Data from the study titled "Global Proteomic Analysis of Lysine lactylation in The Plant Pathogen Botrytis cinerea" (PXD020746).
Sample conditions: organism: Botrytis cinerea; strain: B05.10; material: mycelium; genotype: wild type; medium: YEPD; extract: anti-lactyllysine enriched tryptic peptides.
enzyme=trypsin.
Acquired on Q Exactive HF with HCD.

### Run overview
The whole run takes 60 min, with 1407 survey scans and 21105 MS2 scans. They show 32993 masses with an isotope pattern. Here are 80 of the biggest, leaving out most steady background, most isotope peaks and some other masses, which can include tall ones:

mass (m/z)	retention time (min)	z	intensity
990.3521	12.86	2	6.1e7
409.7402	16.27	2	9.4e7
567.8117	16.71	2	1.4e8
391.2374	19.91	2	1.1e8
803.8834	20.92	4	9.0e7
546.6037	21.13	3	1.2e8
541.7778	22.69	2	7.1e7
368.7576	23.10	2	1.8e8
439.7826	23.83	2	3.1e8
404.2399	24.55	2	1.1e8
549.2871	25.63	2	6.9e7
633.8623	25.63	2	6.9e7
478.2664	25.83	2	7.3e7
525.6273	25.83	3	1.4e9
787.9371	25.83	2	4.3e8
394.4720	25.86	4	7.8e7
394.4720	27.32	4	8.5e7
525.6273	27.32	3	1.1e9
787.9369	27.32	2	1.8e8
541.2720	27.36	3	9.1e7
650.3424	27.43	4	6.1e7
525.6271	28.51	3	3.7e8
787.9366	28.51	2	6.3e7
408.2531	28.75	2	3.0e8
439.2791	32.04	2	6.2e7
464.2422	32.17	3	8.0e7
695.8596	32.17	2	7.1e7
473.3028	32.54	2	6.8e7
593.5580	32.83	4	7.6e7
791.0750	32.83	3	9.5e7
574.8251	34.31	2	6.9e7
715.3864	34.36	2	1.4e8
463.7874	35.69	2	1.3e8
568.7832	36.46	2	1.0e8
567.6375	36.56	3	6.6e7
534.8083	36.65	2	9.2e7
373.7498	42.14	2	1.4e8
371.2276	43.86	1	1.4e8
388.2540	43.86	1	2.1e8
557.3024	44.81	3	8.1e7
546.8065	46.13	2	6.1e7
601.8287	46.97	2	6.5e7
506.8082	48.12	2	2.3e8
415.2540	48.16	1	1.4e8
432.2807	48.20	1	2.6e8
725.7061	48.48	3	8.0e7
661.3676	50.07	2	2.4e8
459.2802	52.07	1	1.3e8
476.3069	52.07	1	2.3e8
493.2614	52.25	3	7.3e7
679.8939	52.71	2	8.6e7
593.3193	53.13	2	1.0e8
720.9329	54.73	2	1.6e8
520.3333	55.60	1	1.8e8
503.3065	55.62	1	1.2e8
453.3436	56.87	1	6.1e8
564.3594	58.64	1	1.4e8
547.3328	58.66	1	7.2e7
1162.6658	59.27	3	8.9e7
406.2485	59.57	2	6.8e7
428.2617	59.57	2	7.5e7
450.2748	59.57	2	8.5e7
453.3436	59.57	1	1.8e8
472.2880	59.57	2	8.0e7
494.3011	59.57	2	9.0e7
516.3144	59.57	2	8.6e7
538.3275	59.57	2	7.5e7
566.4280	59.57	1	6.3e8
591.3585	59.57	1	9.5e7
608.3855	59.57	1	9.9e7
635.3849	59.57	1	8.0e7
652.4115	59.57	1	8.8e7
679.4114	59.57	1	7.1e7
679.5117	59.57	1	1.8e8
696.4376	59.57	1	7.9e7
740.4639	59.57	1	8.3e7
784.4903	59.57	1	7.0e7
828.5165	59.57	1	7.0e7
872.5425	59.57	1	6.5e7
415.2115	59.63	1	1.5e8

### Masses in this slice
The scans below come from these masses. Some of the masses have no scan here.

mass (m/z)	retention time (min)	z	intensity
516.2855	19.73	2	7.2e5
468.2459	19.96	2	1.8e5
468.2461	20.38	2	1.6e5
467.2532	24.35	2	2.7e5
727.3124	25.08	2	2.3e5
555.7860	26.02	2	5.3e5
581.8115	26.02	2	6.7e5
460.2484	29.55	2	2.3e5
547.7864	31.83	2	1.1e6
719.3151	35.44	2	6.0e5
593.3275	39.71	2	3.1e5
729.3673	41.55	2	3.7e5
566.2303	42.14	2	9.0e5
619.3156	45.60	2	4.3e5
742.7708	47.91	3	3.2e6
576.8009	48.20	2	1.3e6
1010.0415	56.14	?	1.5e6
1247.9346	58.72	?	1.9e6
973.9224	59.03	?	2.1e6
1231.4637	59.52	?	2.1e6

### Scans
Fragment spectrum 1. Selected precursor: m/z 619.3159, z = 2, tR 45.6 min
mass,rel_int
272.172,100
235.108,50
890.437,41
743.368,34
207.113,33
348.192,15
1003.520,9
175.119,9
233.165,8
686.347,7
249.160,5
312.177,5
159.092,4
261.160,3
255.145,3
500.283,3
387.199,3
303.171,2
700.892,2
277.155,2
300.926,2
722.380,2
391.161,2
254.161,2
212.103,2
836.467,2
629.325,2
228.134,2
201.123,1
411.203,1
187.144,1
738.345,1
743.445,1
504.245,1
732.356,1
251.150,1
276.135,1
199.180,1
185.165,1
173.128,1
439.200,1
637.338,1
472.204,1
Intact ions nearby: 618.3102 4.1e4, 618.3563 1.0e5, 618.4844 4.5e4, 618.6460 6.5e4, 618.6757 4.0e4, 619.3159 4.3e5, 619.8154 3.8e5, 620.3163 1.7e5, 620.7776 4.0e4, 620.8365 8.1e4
Assignments: 175.119: y1, 272.172: y2, 387.199: y3, 500.283: y4, 629.325: y5, 686.347: y6, 743.368: y7, 890.437: y8, 1003.520: y9, 235.108: b2, 348.192: b3, 738.345: b7, 254.161: y2-H2O, 255.145: y2-NH3, 207.113: a2, 233.165: int IF-CO, 249.160: int YI-CO, 261.160: int IF, 277.155: int YI, 391.161: int FGGE
Proposed sequence: AYIFGGEIDPR (confident, 99%)

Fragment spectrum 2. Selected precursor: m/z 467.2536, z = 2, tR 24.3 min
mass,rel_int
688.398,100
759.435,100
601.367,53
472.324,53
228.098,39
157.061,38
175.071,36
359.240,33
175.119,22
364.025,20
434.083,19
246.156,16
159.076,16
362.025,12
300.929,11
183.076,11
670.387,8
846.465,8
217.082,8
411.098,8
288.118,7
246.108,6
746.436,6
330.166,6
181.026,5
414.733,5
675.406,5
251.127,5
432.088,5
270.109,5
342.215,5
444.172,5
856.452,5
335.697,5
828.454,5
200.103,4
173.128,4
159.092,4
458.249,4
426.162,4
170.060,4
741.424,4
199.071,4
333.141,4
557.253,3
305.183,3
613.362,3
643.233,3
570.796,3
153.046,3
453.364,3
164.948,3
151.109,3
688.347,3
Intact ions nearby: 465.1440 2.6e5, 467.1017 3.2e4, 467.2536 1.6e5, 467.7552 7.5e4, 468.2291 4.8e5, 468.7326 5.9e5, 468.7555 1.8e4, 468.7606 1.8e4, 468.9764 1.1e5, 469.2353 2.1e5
Assignments: 175.119: y1, 246.156: y2, 359.240: y3, 472.324: y4, 601.367: y5, 688.398: y6, 759.435: y7, 846.465: y8, 175.071: b2, 246.108: b3, 333.141: b4, 688.347: b7, 342.215: y3-NH3, 670.387: y6-H2O, 335.697: y6-H2O(2+), 741.424: y7-H2O, 828.454: y8-H2O, 414.733: y8-H2O(2+), 157.061: b2-H2O, 228.098: b3-H2O, 444.172: b5-H2O, 557.253: b6-H2O, 458.249: precursor-H2O(2+), 159.076: int SA, 199.071: int SE-H2O, 217.082: int SE, 270.109: int ASE-H2O, 288.118: int ASE, 330.166: int SEI
Proposed sequence: SSASEILAR (confident, 99%)

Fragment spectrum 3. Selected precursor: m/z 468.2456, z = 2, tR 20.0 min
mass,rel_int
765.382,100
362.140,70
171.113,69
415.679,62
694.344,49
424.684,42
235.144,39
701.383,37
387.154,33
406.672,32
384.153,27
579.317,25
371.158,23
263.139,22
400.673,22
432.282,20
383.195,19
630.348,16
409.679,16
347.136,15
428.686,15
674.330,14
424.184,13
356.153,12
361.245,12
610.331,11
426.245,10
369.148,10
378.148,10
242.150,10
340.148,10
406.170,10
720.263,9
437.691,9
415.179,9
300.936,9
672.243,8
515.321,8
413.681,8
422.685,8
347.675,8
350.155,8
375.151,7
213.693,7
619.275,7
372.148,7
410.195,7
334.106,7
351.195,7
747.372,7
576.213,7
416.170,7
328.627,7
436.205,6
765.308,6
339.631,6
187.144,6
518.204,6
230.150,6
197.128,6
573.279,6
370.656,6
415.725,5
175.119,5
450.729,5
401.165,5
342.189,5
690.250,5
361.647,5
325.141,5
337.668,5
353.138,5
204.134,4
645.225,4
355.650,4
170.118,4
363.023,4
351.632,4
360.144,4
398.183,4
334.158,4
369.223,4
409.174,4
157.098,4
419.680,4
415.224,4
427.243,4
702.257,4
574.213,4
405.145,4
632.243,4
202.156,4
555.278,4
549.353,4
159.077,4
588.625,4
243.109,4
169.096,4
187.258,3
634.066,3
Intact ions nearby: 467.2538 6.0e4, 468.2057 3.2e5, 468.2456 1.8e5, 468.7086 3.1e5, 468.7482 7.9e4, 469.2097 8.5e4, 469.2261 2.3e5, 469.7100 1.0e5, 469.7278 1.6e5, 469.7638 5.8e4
Assignments: 361.245: y2, 432.282: y3, 579.317: y4, 694.344: y5, 347.675: y5(2+), 765.382: y6, 383.195: y6(2+), 171.113: b2, 242.150: b3, 515.321: y4-CH4SO, 630.348: y5-CH4SO, 701.383: y6-CH4SO, 747.372: y6-H2O, 351.195: y6-CH4SO(2+), 334.106: int ADM(+15.99), 405.145: int ADM(+15.99)A
Proposed sequence: GLADM(+15.99)AK(+86.04)K (leaning, 75%); else GLADM(+15.99)AKK(+86.04) (doubtful, 15%)
Localization is not certain.

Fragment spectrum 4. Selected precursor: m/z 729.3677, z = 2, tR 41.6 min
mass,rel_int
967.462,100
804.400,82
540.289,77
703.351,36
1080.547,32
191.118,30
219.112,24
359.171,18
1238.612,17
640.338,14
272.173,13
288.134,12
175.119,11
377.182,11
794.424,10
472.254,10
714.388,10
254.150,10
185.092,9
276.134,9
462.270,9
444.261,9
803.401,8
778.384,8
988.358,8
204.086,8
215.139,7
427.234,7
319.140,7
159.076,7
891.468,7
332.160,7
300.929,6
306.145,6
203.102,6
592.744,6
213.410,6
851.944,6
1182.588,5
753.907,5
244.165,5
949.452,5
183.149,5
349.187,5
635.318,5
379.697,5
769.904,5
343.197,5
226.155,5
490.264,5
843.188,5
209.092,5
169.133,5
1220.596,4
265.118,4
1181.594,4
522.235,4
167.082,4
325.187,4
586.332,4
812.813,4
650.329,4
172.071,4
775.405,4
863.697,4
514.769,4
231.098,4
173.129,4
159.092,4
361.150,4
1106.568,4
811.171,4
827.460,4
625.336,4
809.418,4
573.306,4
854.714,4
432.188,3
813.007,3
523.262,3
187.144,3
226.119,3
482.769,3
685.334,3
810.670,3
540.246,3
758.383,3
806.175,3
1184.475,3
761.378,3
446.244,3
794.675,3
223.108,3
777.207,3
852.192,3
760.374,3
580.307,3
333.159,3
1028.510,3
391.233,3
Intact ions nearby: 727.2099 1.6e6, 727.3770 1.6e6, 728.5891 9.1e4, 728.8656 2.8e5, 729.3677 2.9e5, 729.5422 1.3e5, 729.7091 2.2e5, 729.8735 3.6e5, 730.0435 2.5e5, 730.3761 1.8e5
Assignments: 175.119: y1, 272.173: y2, 540.289: y5, 703.351: y6, 804.400: y7, 967.462: y8, 1080.547: y9, 1181.594: y10, 1238.612: y11, 219.112: b2, 276.134: b3, 377.182: b4, 490.264: b5, 523.262: y5-NH3, 949.452: y8-H2O, 1220.596: y11-H2O, 359.171: b4-H2O, 472.254: b5-H2O, 635.318: b6-H2O, 191.118: a2, 349.187: a4, 462.270: a5, 159.076: int GT, 172.071: int GN, 187.144: int TL-CO, 215.139: int TL, 265.118: int YT, 288.134: int FGT-H2O, 306.145: int FGT, 432.188: int YPGN, 1182.588: y10 13C
Proposed sequence: AFGTLYTYPGNPR selected as M+1 (confident, 99%)

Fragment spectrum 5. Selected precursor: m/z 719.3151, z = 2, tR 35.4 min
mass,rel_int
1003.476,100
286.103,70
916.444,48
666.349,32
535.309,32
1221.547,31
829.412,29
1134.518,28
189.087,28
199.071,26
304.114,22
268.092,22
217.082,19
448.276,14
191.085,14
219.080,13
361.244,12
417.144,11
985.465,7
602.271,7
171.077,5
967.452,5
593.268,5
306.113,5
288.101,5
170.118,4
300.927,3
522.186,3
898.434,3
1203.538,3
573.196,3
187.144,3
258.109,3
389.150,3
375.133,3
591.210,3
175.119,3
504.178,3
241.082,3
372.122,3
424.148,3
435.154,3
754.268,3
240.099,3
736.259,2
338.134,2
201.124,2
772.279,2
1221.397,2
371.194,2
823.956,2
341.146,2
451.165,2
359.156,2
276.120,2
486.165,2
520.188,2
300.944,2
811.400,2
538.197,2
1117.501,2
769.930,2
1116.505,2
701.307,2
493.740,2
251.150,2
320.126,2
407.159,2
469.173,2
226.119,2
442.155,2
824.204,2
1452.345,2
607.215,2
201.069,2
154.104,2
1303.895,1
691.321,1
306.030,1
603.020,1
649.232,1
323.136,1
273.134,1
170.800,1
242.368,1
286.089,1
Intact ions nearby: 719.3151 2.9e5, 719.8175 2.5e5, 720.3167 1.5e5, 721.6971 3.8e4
Assignments: 361.244: y2, 448.276: y3, 535.309: y4, 666.349: y5, 829.412: y6, 916.444: y7, 1003.476: y8, 1134.518: y9, 1221.547: y10, 217.082: b2, 304.114: b3, 435.154: b4, 522.186: b5, 772.279: b7, 811.400: y6-H2O, 898.434: y7-H2O, 985.465: y8-H2O, 1116.505: y9-H2O, 1203.538: y10-H2O, 602.271: y10-H2O(2+), 199.071: b2-H2O, 286.103: b3-H2O, 417.144: b4-H2O, 504.178: b5-H2O, 591.210: b6-H2O, 754.268: b7-H2O, 189.087: a2, 276.120: a3, 407.159: a4, 191.085: int SM-CO, 201.069: int SM-H2O, 219.080: int SM, 288.101: int SMS-H2O, 306.113: int SMS, 320.126: int TSM, 338.134: int SSY, 469.173: int MSSY, 1117.501: y9-H2O 13C
Proposed sequence: DTSMSSYMSSK(+86.04)K (fairly confident, 85%)

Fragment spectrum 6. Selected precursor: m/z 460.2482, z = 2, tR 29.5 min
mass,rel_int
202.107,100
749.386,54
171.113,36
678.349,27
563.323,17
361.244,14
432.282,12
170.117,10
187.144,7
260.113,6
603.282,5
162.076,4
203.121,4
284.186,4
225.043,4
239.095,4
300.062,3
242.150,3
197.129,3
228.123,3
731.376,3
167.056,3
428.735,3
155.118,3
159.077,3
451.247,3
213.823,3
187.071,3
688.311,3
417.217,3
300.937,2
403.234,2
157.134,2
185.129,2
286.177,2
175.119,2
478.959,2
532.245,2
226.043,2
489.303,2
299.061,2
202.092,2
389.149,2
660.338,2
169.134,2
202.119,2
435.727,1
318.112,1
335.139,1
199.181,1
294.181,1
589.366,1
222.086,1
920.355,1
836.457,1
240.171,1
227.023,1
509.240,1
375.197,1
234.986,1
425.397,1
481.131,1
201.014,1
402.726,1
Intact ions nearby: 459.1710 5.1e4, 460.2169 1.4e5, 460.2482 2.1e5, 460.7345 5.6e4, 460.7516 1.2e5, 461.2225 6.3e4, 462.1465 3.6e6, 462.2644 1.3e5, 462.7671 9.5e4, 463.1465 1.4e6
Assignments: 361.244: y2, 432.282: y3, 563.323: y4, 678.349: y5, 749.386: y6, 375.197: y6(2+), 171.113: b2, 242.150: b3, 660.338: y5-H2O, 731.376: y6-H2O, 451.247: precursor-H2O(2+), 157.134: int LA-CO, 159.077: int AD-CO, 185.129: int LA, 187.071: int AD, 286.177: int AK(+86.04), 318.112: int ADM, 389.149: int ADMA, 417.217: int MAK(+86.04), 532.245: int DMAK(+86.04)
Proposed sequence: GLADMAK(+86.04)K (leaning, 80%); else GLADMAKK(+86.04) (doubtful, 10%)
Localization is not certain.

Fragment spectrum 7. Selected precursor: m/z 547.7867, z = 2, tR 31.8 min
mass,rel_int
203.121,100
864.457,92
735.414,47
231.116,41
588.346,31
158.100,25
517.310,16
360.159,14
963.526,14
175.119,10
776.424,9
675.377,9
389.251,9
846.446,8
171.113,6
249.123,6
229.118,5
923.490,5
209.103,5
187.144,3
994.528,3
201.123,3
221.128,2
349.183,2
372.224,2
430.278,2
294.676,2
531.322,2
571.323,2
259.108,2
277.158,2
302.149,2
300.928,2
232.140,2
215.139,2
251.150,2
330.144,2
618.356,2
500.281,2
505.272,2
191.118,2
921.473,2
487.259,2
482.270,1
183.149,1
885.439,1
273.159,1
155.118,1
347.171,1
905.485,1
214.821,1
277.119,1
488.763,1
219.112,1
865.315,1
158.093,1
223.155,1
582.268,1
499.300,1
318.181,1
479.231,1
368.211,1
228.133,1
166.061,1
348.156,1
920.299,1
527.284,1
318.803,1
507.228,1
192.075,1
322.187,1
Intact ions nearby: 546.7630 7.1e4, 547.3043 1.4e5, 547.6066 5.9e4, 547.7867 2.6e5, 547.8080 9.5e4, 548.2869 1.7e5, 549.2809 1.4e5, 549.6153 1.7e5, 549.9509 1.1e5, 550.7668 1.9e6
Assignments: 175.119: y1, 389.251: y2, 517.310: y3, 588.346: y4, 294.676: y4(2+), 735.414: y5, 368.211: y5(2+), 864.457: y6, 963.526: y7, 482.270: y7(2+), 231.116: b2, 360.159: b3, 507.228: b4, 158.093: y1-NH3, 372.224: y2-NH3, 499.300: y3-H2O, 500.281: y3-NH3, 571.323: y4-NH3, 846.446: y6-H2O, 203.121: a2, 479.231: a4, 191.118: int FA-CO, 201.123: int VE-CO, 219.112: int FA, 229.118: int VE, 249.123: int EF-CO, 259.108: int EF-H2O, 277.119: int EF, 330.144: int EFA-H2O, 347.171: int FAQ, 348.156: int EFA
Proposed sequence: MVEFAQK(+86.04)R (fairly confident, 90%)

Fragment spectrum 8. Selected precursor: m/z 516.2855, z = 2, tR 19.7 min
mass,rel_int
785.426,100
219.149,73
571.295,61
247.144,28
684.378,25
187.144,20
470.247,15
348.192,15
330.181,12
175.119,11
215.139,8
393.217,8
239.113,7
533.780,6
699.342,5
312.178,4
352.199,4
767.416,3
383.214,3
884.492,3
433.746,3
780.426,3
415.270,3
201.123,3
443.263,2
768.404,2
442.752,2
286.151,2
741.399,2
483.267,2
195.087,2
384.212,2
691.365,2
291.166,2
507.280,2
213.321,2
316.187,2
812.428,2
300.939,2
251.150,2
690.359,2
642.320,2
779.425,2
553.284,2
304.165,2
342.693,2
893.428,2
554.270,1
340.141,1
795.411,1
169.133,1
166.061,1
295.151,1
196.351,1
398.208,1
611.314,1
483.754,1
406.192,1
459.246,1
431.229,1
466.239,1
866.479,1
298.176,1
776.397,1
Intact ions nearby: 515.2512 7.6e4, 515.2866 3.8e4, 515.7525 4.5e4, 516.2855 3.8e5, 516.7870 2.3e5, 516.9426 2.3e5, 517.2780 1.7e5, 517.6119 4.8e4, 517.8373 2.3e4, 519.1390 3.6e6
Assignments: 175.119: y1, 312.178: y2, 383.214: y3, 470.247: y4, 571.295: y5, 286.151: y5(2+), 684.378: y6, 342.693: y6(2+), 785.426: y7, 393.217: y7(2+), 884.492: y8, 442.752: y8(2+), 247.144: b2, 348.192: b3, 295.151: y2-NH3, 553.284: y5-H2O, 554.270: y5-NH3, 767.416: y7-H2O, 768.404: y7-NH3, 384.212: y7-H2O(2+), 866.479: y8-H2O, 433.746: y8-H2O(2+), 330.181: b3-H2O, 443.263: b4-H2O, 219.149: a2, 507.280: precursor-H2O(2+), 187.144: int TI-CO, 201.123: int VT, 215.139: int TI, 298.176: int TIT-H2O, 316.187: int TIT
Proposed sequence: FVTITSAHR (confident, 99%)

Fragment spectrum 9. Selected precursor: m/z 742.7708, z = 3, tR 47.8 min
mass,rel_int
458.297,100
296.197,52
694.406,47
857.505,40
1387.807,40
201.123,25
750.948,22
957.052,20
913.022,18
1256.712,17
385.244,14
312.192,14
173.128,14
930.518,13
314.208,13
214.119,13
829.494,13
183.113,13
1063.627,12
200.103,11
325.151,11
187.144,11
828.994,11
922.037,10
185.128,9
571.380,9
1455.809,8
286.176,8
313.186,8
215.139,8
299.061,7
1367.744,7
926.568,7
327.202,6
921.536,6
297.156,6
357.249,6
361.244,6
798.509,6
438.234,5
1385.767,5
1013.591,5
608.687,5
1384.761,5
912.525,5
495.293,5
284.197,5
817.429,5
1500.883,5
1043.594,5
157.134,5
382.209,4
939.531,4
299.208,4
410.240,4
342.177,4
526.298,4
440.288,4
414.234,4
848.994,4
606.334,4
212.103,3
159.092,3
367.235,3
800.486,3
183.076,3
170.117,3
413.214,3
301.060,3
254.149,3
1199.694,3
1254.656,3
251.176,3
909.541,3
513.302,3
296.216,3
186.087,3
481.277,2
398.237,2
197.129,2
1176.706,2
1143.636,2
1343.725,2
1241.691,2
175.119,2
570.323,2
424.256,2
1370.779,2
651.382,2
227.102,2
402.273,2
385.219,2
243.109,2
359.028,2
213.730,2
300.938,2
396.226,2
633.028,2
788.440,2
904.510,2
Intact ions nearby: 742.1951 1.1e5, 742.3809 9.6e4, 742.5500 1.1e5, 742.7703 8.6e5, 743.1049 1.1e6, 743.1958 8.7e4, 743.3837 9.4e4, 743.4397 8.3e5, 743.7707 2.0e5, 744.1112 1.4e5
Assignments: 361.244: y2, 458.297: y3, 571.380: y4, 798.509: y6, 926.568: y7, 1063.627: y8, 1176.706: y9, 1387.807: y11, 694.406: y11(2+), 1500.883: y12, 750.948: y12(2+), 800.486: y13(2+), 828.994: y14(2+), 857.505: y15(2+), 921.536: y16(2+), 957.052: y17(2+), 1013.591: y18(2+), 201.123: b2, 314.208: b3, 385.244: b4, 513.302: b5, 570.323: b6, 440.288: y3-H2O, 909.541: y7-NH3, 1370.779: y11-NH3, 848.994: y15-NH3(2+), 913.022: y16-NH3(2+), 183.113: b2-H2O, 296.197: b3-H2O, 367.235: b4-H2O, 495.293: b5-H2O, 173.128: a2, 357.249: a4, 157.134: int IA-CO, 185.128: int IA, 186.087: int QG, 187.144: int TI-CO, 197.129: int TI-H2O, 200.103: int AQ, 212.103: int PN, 214.119: int GGV, 215.139: int TI, 243.109: int QN, 284.197: int PK(+86.04)-CO, 286.176: int TIA, 312.192: int PK(+86.04), 313.186: int IAQ, 327.202: int GGVL, 342.177: int QGGV, 414.234: int TIAQ, 424.256: int VLPN, 829.494: y14(2+) 13C, 922.037: y16(2+) 13C
Proposed sequence: VTIAQGGVLPNIHQNLLPK(+86.04)K (leaning, 80%); else VTIAQGGVLPNIHQNLLPKK(+86.04) (doubtful, 10%)
Localization is not certain.

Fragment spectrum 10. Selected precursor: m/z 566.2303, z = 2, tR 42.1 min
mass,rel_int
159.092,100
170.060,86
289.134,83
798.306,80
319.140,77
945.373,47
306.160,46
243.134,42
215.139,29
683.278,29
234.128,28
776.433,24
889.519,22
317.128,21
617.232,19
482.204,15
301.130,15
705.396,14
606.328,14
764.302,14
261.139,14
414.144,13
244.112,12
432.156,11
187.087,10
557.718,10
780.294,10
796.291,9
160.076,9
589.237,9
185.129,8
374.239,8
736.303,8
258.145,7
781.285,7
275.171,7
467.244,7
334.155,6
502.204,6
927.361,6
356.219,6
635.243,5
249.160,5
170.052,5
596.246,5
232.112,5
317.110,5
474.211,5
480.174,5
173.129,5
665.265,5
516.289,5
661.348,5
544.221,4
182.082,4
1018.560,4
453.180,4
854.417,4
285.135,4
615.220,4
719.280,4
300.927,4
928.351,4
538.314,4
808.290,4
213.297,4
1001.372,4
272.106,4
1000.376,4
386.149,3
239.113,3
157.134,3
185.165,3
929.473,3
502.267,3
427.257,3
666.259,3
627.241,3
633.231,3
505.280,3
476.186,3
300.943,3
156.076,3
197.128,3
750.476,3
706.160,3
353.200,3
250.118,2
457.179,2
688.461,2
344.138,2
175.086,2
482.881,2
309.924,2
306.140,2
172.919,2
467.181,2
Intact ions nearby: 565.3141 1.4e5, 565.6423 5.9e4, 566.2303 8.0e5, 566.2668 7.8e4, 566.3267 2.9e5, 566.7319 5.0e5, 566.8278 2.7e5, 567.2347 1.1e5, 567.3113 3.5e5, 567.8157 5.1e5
Assignments: 182.082: y1, 319.140: y2, 482.204: y3, 596.246: y4, 683.278: y5, 798.306: y6, 945.373: y7, 334.155: b2, 301.130: y2-H2O, 665.265: y5-H2O, 780.294: y6-H2O, 781.285: y6-NH3, 927.361: y7-H2O, 928.351: y7-NH3, 633.231: b5-NH3, 796.291: b6-NH3, 467.181: b7-NH3(2+), 306.160: a2, 557.718: precursor-NH3(2+), 317.110: int DSN, 480.174: int DSNY, 502.204: int SNYH, 159.092: W immonium
Proposed sequence: WFDSNYHY (confident, 99%)

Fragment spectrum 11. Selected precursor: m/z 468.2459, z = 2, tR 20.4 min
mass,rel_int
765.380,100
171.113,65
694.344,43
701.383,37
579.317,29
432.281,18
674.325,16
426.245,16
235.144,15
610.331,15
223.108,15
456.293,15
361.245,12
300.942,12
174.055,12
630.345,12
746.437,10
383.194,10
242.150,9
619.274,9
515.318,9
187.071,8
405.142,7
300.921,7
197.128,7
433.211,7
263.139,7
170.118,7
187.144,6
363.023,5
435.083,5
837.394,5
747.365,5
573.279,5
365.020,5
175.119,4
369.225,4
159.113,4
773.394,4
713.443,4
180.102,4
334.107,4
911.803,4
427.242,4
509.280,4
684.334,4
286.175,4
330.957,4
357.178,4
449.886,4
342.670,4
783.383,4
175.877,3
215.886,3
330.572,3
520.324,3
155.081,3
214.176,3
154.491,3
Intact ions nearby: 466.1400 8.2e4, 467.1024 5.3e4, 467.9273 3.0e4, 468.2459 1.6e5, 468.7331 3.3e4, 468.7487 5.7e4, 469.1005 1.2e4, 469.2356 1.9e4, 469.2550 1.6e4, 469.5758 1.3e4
Assignments: 361.245: y2, 432.281: y3, 579.317: y4, 694.344: y5, 765.380: y6, 383.194: y6(2+), 171.113: b2, 242.150: b3, 357.178: b4, 515.318: y4-CH4SO, 630.345: y5-CH4SO, 701.383: y6-CH4SO, 747.365: y6-H2O, 187.071: int AD, 286.175: int AK(+86.04), 334.107: int ADM(+15.99), 405.142: int ADM(+15.99)A, 433.211: int M(+15.99)AK(+86.04)
Proposed sequence: GLADM(+15.99)AK(+86.04)K (fairly confident, 85%); else GLADM(+15.99)AKK(+86.04) (doubtful, 5%)
Localization is not certain.

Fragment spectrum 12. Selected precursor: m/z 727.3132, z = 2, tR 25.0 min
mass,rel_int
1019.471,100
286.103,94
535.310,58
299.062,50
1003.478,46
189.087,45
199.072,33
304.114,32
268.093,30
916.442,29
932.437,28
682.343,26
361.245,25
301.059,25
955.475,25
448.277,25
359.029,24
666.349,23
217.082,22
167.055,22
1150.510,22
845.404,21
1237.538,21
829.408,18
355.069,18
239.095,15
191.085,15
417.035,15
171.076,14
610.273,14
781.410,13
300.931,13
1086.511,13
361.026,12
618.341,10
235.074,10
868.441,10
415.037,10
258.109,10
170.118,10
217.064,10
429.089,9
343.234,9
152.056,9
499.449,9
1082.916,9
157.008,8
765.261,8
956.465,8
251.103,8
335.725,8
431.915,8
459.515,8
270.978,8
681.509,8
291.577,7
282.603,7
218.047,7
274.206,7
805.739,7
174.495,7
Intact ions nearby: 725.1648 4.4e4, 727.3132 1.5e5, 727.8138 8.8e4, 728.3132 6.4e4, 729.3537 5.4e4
Relative to scan 5, this peptide measures about 16.00 Da heavier. Recurring here: scan 5's b2, b3, y2, y3 and y4. Shifted by that mass: that scan's y5 to 682.343, y6 to 845.404, y7 to 932.437, y8 to 1019.471, y9 to 1150.510.
Assignments: 361.245: y2, 448.277: y3, 535.310: y4, 682.343: y5, 845.404: y6, 932.437: y7, 1019.471: y8, 1150.510: y9, 1237.538: y10, 217.082: b2, 304.114: b3, 343.234: y2-H2O, 781.410: y6-CH4SO, 868.441: y7-CH4SO, 955.475: y8-CH4SO, 1086.511: y9-CH4SO, 610.273: y10-H2O(2+), 199.072: b2-H2O, 286.103: b3-H2O, 189.087: a2, 217.064: int M(+15.99)S-H2O, 235.074: int M(+15.99)S, 251.103: int SY
Proposed sequence: DTSMSSYM(+15.99)SSK(+86.04)K (tentative, 55%); else DTSMSSYM(+15.99)SSKK(+86.04) (doubtful, 20%); else DTSM(+15.99)SSYMSSK(+86.04)K (doubtful, 15%)
Localization is not certain.

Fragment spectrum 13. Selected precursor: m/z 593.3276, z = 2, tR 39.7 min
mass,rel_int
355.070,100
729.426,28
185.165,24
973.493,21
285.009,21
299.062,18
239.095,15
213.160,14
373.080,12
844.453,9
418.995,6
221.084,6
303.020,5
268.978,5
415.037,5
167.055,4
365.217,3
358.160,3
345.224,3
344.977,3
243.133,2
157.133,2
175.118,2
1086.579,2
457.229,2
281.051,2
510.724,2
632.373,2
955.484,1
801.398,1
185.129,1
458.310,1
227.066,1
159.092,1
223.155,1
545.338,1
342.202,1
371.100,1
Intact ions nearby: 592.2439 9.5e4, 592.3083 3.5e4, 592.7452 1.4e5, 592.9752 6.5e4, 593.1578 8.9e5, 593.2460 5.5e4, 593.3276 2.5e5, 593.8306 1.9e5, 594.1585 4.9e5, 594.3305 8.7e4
Assignments: 175.118: y1, 345.224: y3, 458.310: y4, 545.338: y5, 632.373: y6, 729.426: y7, 365.217: y7(2+), 844.453: y8, 973.493: y9, 1086.579: y10, 213.160: b2, 342.202: b3, 457.229: b4, 955.484: y9-H2O, 185.165: a2, 358.160: int LED
Proposed sequence: VLEDPSSIGLR (confident, 99%)

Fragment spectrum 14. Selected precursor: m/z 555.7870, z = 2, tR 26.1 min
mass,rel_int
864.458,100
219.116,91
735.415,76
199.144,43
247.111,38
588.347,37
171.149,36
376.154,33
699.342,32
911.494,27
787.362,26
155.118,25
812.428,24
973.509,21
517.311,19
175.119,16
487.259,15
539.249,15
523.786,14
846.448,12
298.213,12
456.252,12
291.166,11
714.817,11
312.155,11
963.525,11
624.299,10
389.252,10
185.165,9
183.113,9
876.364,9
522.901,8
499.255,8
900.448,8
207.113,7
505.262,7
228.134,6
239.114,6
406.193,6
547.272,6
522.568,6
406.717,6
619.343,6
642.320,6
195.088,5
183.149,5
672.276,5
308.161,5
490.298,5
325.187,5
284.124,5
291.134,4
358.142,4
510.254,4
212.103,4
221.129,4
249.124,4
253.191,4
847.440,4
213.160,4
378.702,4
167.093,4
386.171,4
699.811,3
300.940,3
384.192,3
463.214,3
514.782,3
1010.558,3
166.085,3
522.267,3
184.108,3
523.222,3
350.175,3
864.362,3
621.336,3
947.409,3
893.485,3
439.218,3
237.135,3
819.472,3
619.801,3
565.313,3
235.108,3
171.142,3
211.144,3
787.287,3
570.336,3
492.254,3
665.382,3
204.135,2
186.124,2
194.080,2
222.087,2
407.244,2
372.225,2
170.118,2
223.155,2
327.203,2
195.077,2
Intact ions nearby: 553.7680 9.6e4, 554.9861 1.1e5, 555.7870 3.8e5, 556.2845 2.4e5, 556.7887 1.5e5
Compared with scan 7, the neutral mass is about 16.00 Da heavier. Shared peaks include scan 7's y1, y2, y3, y4, y5, y6 and y7. Shifted by that mass: scan 7's b2 to 247.111, b3 to 376.154, b4 to 523.222.
Assignments: 175.119: y1, 389.252: y2, 517.311: y3, 588.347: y4, 735.415: y5, 864.458: y6, 963.525: y7, 247.111: b2, 376.154: b3, 523.222: b4, 372.225: y2-NH3, 570.336: y4-H2O, 846.448: y6-H2O, 183.113: b2-CH4SO, 312.155: b3-CH4SO, 358.142: b3-H2O, 219.116: a2, 523.786: precursor-CH4SO(2+), 547.272: precursor-NH3(2+)
Proposed sequence: M(+15.99)VEFAQK(+86.04)R (fairly confident, 90%)

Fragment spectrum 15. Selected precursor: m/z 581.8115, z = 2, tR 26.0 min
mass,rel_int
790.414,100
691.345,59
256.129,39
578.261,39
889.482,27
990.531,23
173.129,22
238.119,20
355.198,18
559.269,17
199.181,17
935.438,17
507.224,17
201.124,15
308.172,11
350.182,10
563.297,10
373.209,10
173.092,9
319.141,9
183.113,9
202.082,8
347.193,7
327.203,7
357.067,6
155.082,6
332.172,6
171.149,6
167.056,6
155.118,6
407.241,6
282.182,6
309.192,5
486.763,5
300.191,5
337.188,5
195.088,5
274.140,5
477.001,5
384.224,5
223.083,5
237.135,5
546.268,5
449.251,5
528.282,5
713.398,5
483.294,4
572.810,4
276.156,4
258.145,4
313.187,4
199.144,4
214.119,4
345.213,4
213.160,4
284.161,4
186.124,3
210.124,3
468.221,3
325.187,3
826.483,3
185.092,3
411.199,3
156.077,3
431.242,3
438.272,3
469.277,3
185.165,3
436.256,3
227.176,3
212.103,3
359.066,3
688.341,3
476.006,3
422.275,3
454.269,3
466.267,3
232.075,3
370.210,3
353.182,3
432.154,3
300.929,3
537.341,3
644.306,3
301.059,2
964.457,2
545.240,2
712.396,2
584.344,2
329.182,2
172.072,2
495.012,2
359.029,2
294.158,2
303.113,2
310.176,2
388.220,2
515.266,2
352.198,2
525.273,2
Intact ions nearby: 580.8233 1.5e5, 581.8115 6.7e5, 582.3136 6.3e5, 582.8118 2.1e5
Assignments: 276.156: y2, 347.193: y3, 507.224: y4, 578.261: y5, 691.345: y6, 790.414: y7, 889.482: y8, 990.531: y9, 173.092: b2, 274.140: b3, 373.209: b4, 258.145: y2-H2O, 329.182: y3-H2O, 486.763: y9-H2O(2+), 155.082: b2-H2O, 256.129: b3-H2O, 355.198: b4-H2O, 454.269: b5-H2O, 345.213: a4, 572.810: precursor-H2O(2+), 171.149: int VV-CO, 173.129: int TV-CO, 183.113: int TV-H2O, 185.165: int VL-CO, 199.144: int VV, 201.124: int TV, 213.160: int VL, 232.075: int AC(+57.02), 282.182: int TVV-H2O, 300.191: int TVV, 303.113: int AC(+57.02)A, 432.154: int AC(+57.02)AE
Proposed sequence: ATTVVLAC(+57.02)AEK (confident, 99%)

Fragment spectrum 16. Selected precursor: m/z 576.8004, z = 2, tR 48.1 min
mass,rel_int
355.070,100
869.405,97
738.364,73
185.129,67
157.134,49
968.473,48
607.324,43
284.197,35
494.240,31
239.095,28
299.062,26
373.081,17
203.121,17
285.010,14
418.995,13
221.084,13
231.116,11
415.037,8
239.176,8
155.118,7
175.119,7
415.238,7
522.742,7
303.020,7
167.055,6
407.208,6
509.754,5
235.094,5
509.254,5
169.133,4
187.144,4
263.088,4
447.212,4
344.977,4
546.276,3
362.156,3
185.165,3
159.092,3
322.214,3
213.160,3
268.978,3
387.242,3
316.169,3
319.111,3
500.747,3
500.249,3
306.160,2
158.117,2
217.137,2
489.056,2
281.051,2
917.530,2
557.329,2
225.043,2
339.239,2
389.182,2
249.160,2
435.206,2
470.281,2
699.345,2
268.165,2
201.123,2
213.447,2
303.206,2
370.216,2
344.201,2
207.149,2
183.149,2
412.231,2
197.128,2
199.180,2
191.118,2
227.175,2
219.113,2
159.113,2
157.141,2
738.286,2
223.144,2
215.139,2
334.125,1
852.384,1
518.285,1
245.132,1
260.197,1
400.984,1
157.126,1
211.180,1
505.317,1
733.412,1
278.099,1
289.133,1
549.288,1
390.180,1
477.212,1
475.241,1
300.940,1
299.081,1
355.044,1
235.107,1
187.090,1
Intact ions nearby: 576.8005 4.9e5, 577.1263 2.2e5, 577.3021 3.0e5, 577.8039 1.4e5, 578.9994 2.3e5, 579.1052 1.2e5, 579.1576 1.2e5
Assignments: 175.119: y1, 306.160: y2, 407.208: y3, 494.240: y4, 607.324: y5, 738.364: y6, 869.405: y7, 435.206: y7(2+), 968.473: y8, 185.129: b2, 284.197: b3, 415.238: b4, 546.276: b5, 289.133: y2-NH3, 390.180: y3-NH3, 477.212: y4-NH3, 852.384: y7-NH3, 157.134: a2, 387.242: a4, 518.285: a5, 185.165: int LV-CO, 201.123: int IS, 203.121: int VM-CO, 213.160: int LV, 217.137: int MI-CO, 231.116: int VM, 235.094: int MM-CO, 245.132: int MI, 263.088: int MM, 344.201: int LVM, 362.156: int VMM, 475.241: int LVMM
Proposed sequence: ALVMMISTMR (confident, 99%)

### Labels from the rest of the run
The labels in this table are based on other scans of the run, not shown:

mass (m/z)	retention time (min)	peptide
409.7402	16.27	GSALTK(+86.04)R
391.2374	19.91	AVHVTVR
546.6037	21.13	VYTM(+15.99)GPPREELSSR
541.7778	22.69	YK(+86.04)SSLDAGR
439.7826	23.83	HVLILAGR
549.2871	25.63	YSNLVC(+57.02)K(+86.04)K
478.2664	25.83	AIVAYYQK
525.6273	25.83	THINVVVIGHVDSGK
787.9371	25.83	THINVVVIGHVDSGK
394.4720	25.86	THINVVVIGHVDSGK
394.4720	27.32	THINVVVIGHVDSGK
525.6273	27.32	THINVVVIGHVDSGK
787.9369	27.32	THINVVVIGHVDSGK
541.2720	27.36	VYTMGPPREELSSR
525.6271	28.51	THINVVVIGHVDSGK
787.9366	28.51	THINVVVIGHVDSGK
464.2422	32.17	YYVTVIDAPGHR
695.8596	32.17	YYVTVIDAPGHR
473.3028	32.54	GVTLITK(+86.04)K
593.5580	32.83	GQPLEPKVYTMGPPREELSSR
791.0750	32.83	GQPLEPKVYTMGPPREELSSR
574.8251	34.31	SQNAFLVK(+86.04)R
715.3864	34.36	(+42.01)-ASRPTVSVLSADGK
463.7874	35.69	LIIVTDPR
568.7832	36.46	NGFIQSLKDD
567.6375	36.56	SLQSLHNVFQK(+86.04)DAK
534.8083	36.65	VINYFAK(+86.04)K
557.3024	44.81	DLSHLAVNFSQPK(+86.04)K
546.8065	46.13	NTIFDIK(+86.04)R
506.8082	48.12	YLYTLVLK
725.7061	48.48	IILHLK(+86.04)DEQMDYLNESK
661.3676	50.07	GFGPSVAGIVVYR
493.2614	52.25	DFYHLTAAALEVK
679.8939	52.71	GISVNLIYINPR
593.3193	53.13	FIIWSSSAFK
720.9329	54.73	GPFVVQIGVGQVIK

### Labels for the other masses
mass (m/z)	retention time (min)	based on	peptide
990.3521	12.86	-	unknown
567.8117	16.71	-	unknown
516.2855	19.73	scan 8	FVTITSAHR
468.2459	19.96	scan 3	GLADM(+15.99)AK(+86.04)K (site uncertain)
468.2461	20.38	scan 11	GLADM(+15.99)AK(+86.04)K (site uncertain)
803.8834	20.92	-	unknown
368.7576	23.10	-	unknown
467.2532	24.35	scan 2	SSASEILAR
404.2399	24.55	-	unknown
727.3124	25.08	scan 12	DTSMSSYM(+15.99)SSK(+86.04)K (site uncertain)
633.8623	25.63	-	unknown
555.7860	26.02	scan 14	M(+15.99)VEFAQK(+86.04)R
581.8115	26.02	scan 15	ATTVVLAC(+57.02)AEK
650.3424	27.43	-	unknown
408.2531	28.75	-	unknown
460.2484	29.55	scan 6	GLADMAK(+86.04)K (site uncertain)
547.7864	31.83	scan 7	MVEFAQK(+86.04)R
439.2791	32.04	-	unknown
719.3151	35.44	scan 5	DTSMSSYMSSK(+86.04)K
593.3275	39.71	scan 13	VLEDPSSIGLR
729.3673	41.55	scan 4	AFGTLYTYPGNPR selected as M+1
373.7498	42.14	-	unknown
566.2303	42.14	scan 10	WFDSNYHY
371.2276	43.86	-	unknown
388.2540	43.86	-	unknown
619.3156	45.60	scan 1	AYIFGGEIDPR
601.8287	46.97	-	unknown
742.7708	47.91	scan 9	VTIAQGGVLPNIHQNLLPK(+86.04)K (site uncertain)
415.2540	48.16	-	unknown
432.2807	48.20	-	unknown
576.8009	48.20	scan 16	ALVMMISTMR
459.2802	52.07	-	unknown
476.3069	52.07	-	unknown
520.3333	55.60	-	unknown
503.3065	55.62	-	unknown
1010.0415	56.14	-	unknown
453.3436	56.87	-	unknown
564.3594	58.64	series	probably an ethoxylated polymer, one of a series with steps of C2H4O
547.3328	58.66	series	probably an ethoxylated polymer, one of a series with steps of C2H4O
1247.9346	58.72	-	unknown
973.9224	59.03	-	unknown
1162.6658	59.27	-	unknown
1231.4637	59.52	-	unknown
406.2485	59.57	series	probably an ethoxylated polymer, one of a series with steps of C2H4O
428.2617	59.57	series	probably an ethoxylated polymer, one of a series with steps of C2H4O
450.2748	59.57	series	probably an ethoxylated polymer, one of a series with steps of C2H4O
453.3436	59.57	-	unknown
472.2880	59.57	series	probably an ethoxylated polymer, one of a series with steps of C2H4O
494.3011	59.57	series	probably an ethoxylated polymer, one of a series with steps of C2H4O
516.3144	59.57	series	probably an ethoxylated polymer, one of a series with steps of C2H4O
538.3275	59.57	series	probably an ethoxylated polymer, one of a series with steps of C2H4O
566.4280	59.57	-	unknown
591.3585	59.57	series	probably an ethoxylated polymer, one of a series with steps of C2H4O
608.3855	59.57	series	probably an ethoxylated polymer, one of a series with steps of C2H4O
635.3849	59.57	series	probably an ethoxylated polymer, one of a series with steps of C2H4O
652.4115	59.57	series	probably an ethoxylated polymer, one of a series with steps of C2H4O
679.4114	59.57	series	probably an ethoxylated polymer, one of a series with steps of C2H4O
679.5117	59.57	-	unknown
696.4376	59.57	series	probably an ethoxylated polymer, one of a series with steps of C2H4O
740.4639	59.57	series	probably an ethoxylated polymer, one of a series with steps of C2H4O
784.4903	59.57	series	probably an ethoxylated polymer, one of a series with steps of C2H4O
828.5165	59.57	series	probably an ethoxylated polymer, one of a series with steps of C2H4O
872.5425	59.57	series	probably an ethoxylated polymer, one of a series with steps of C2H4O
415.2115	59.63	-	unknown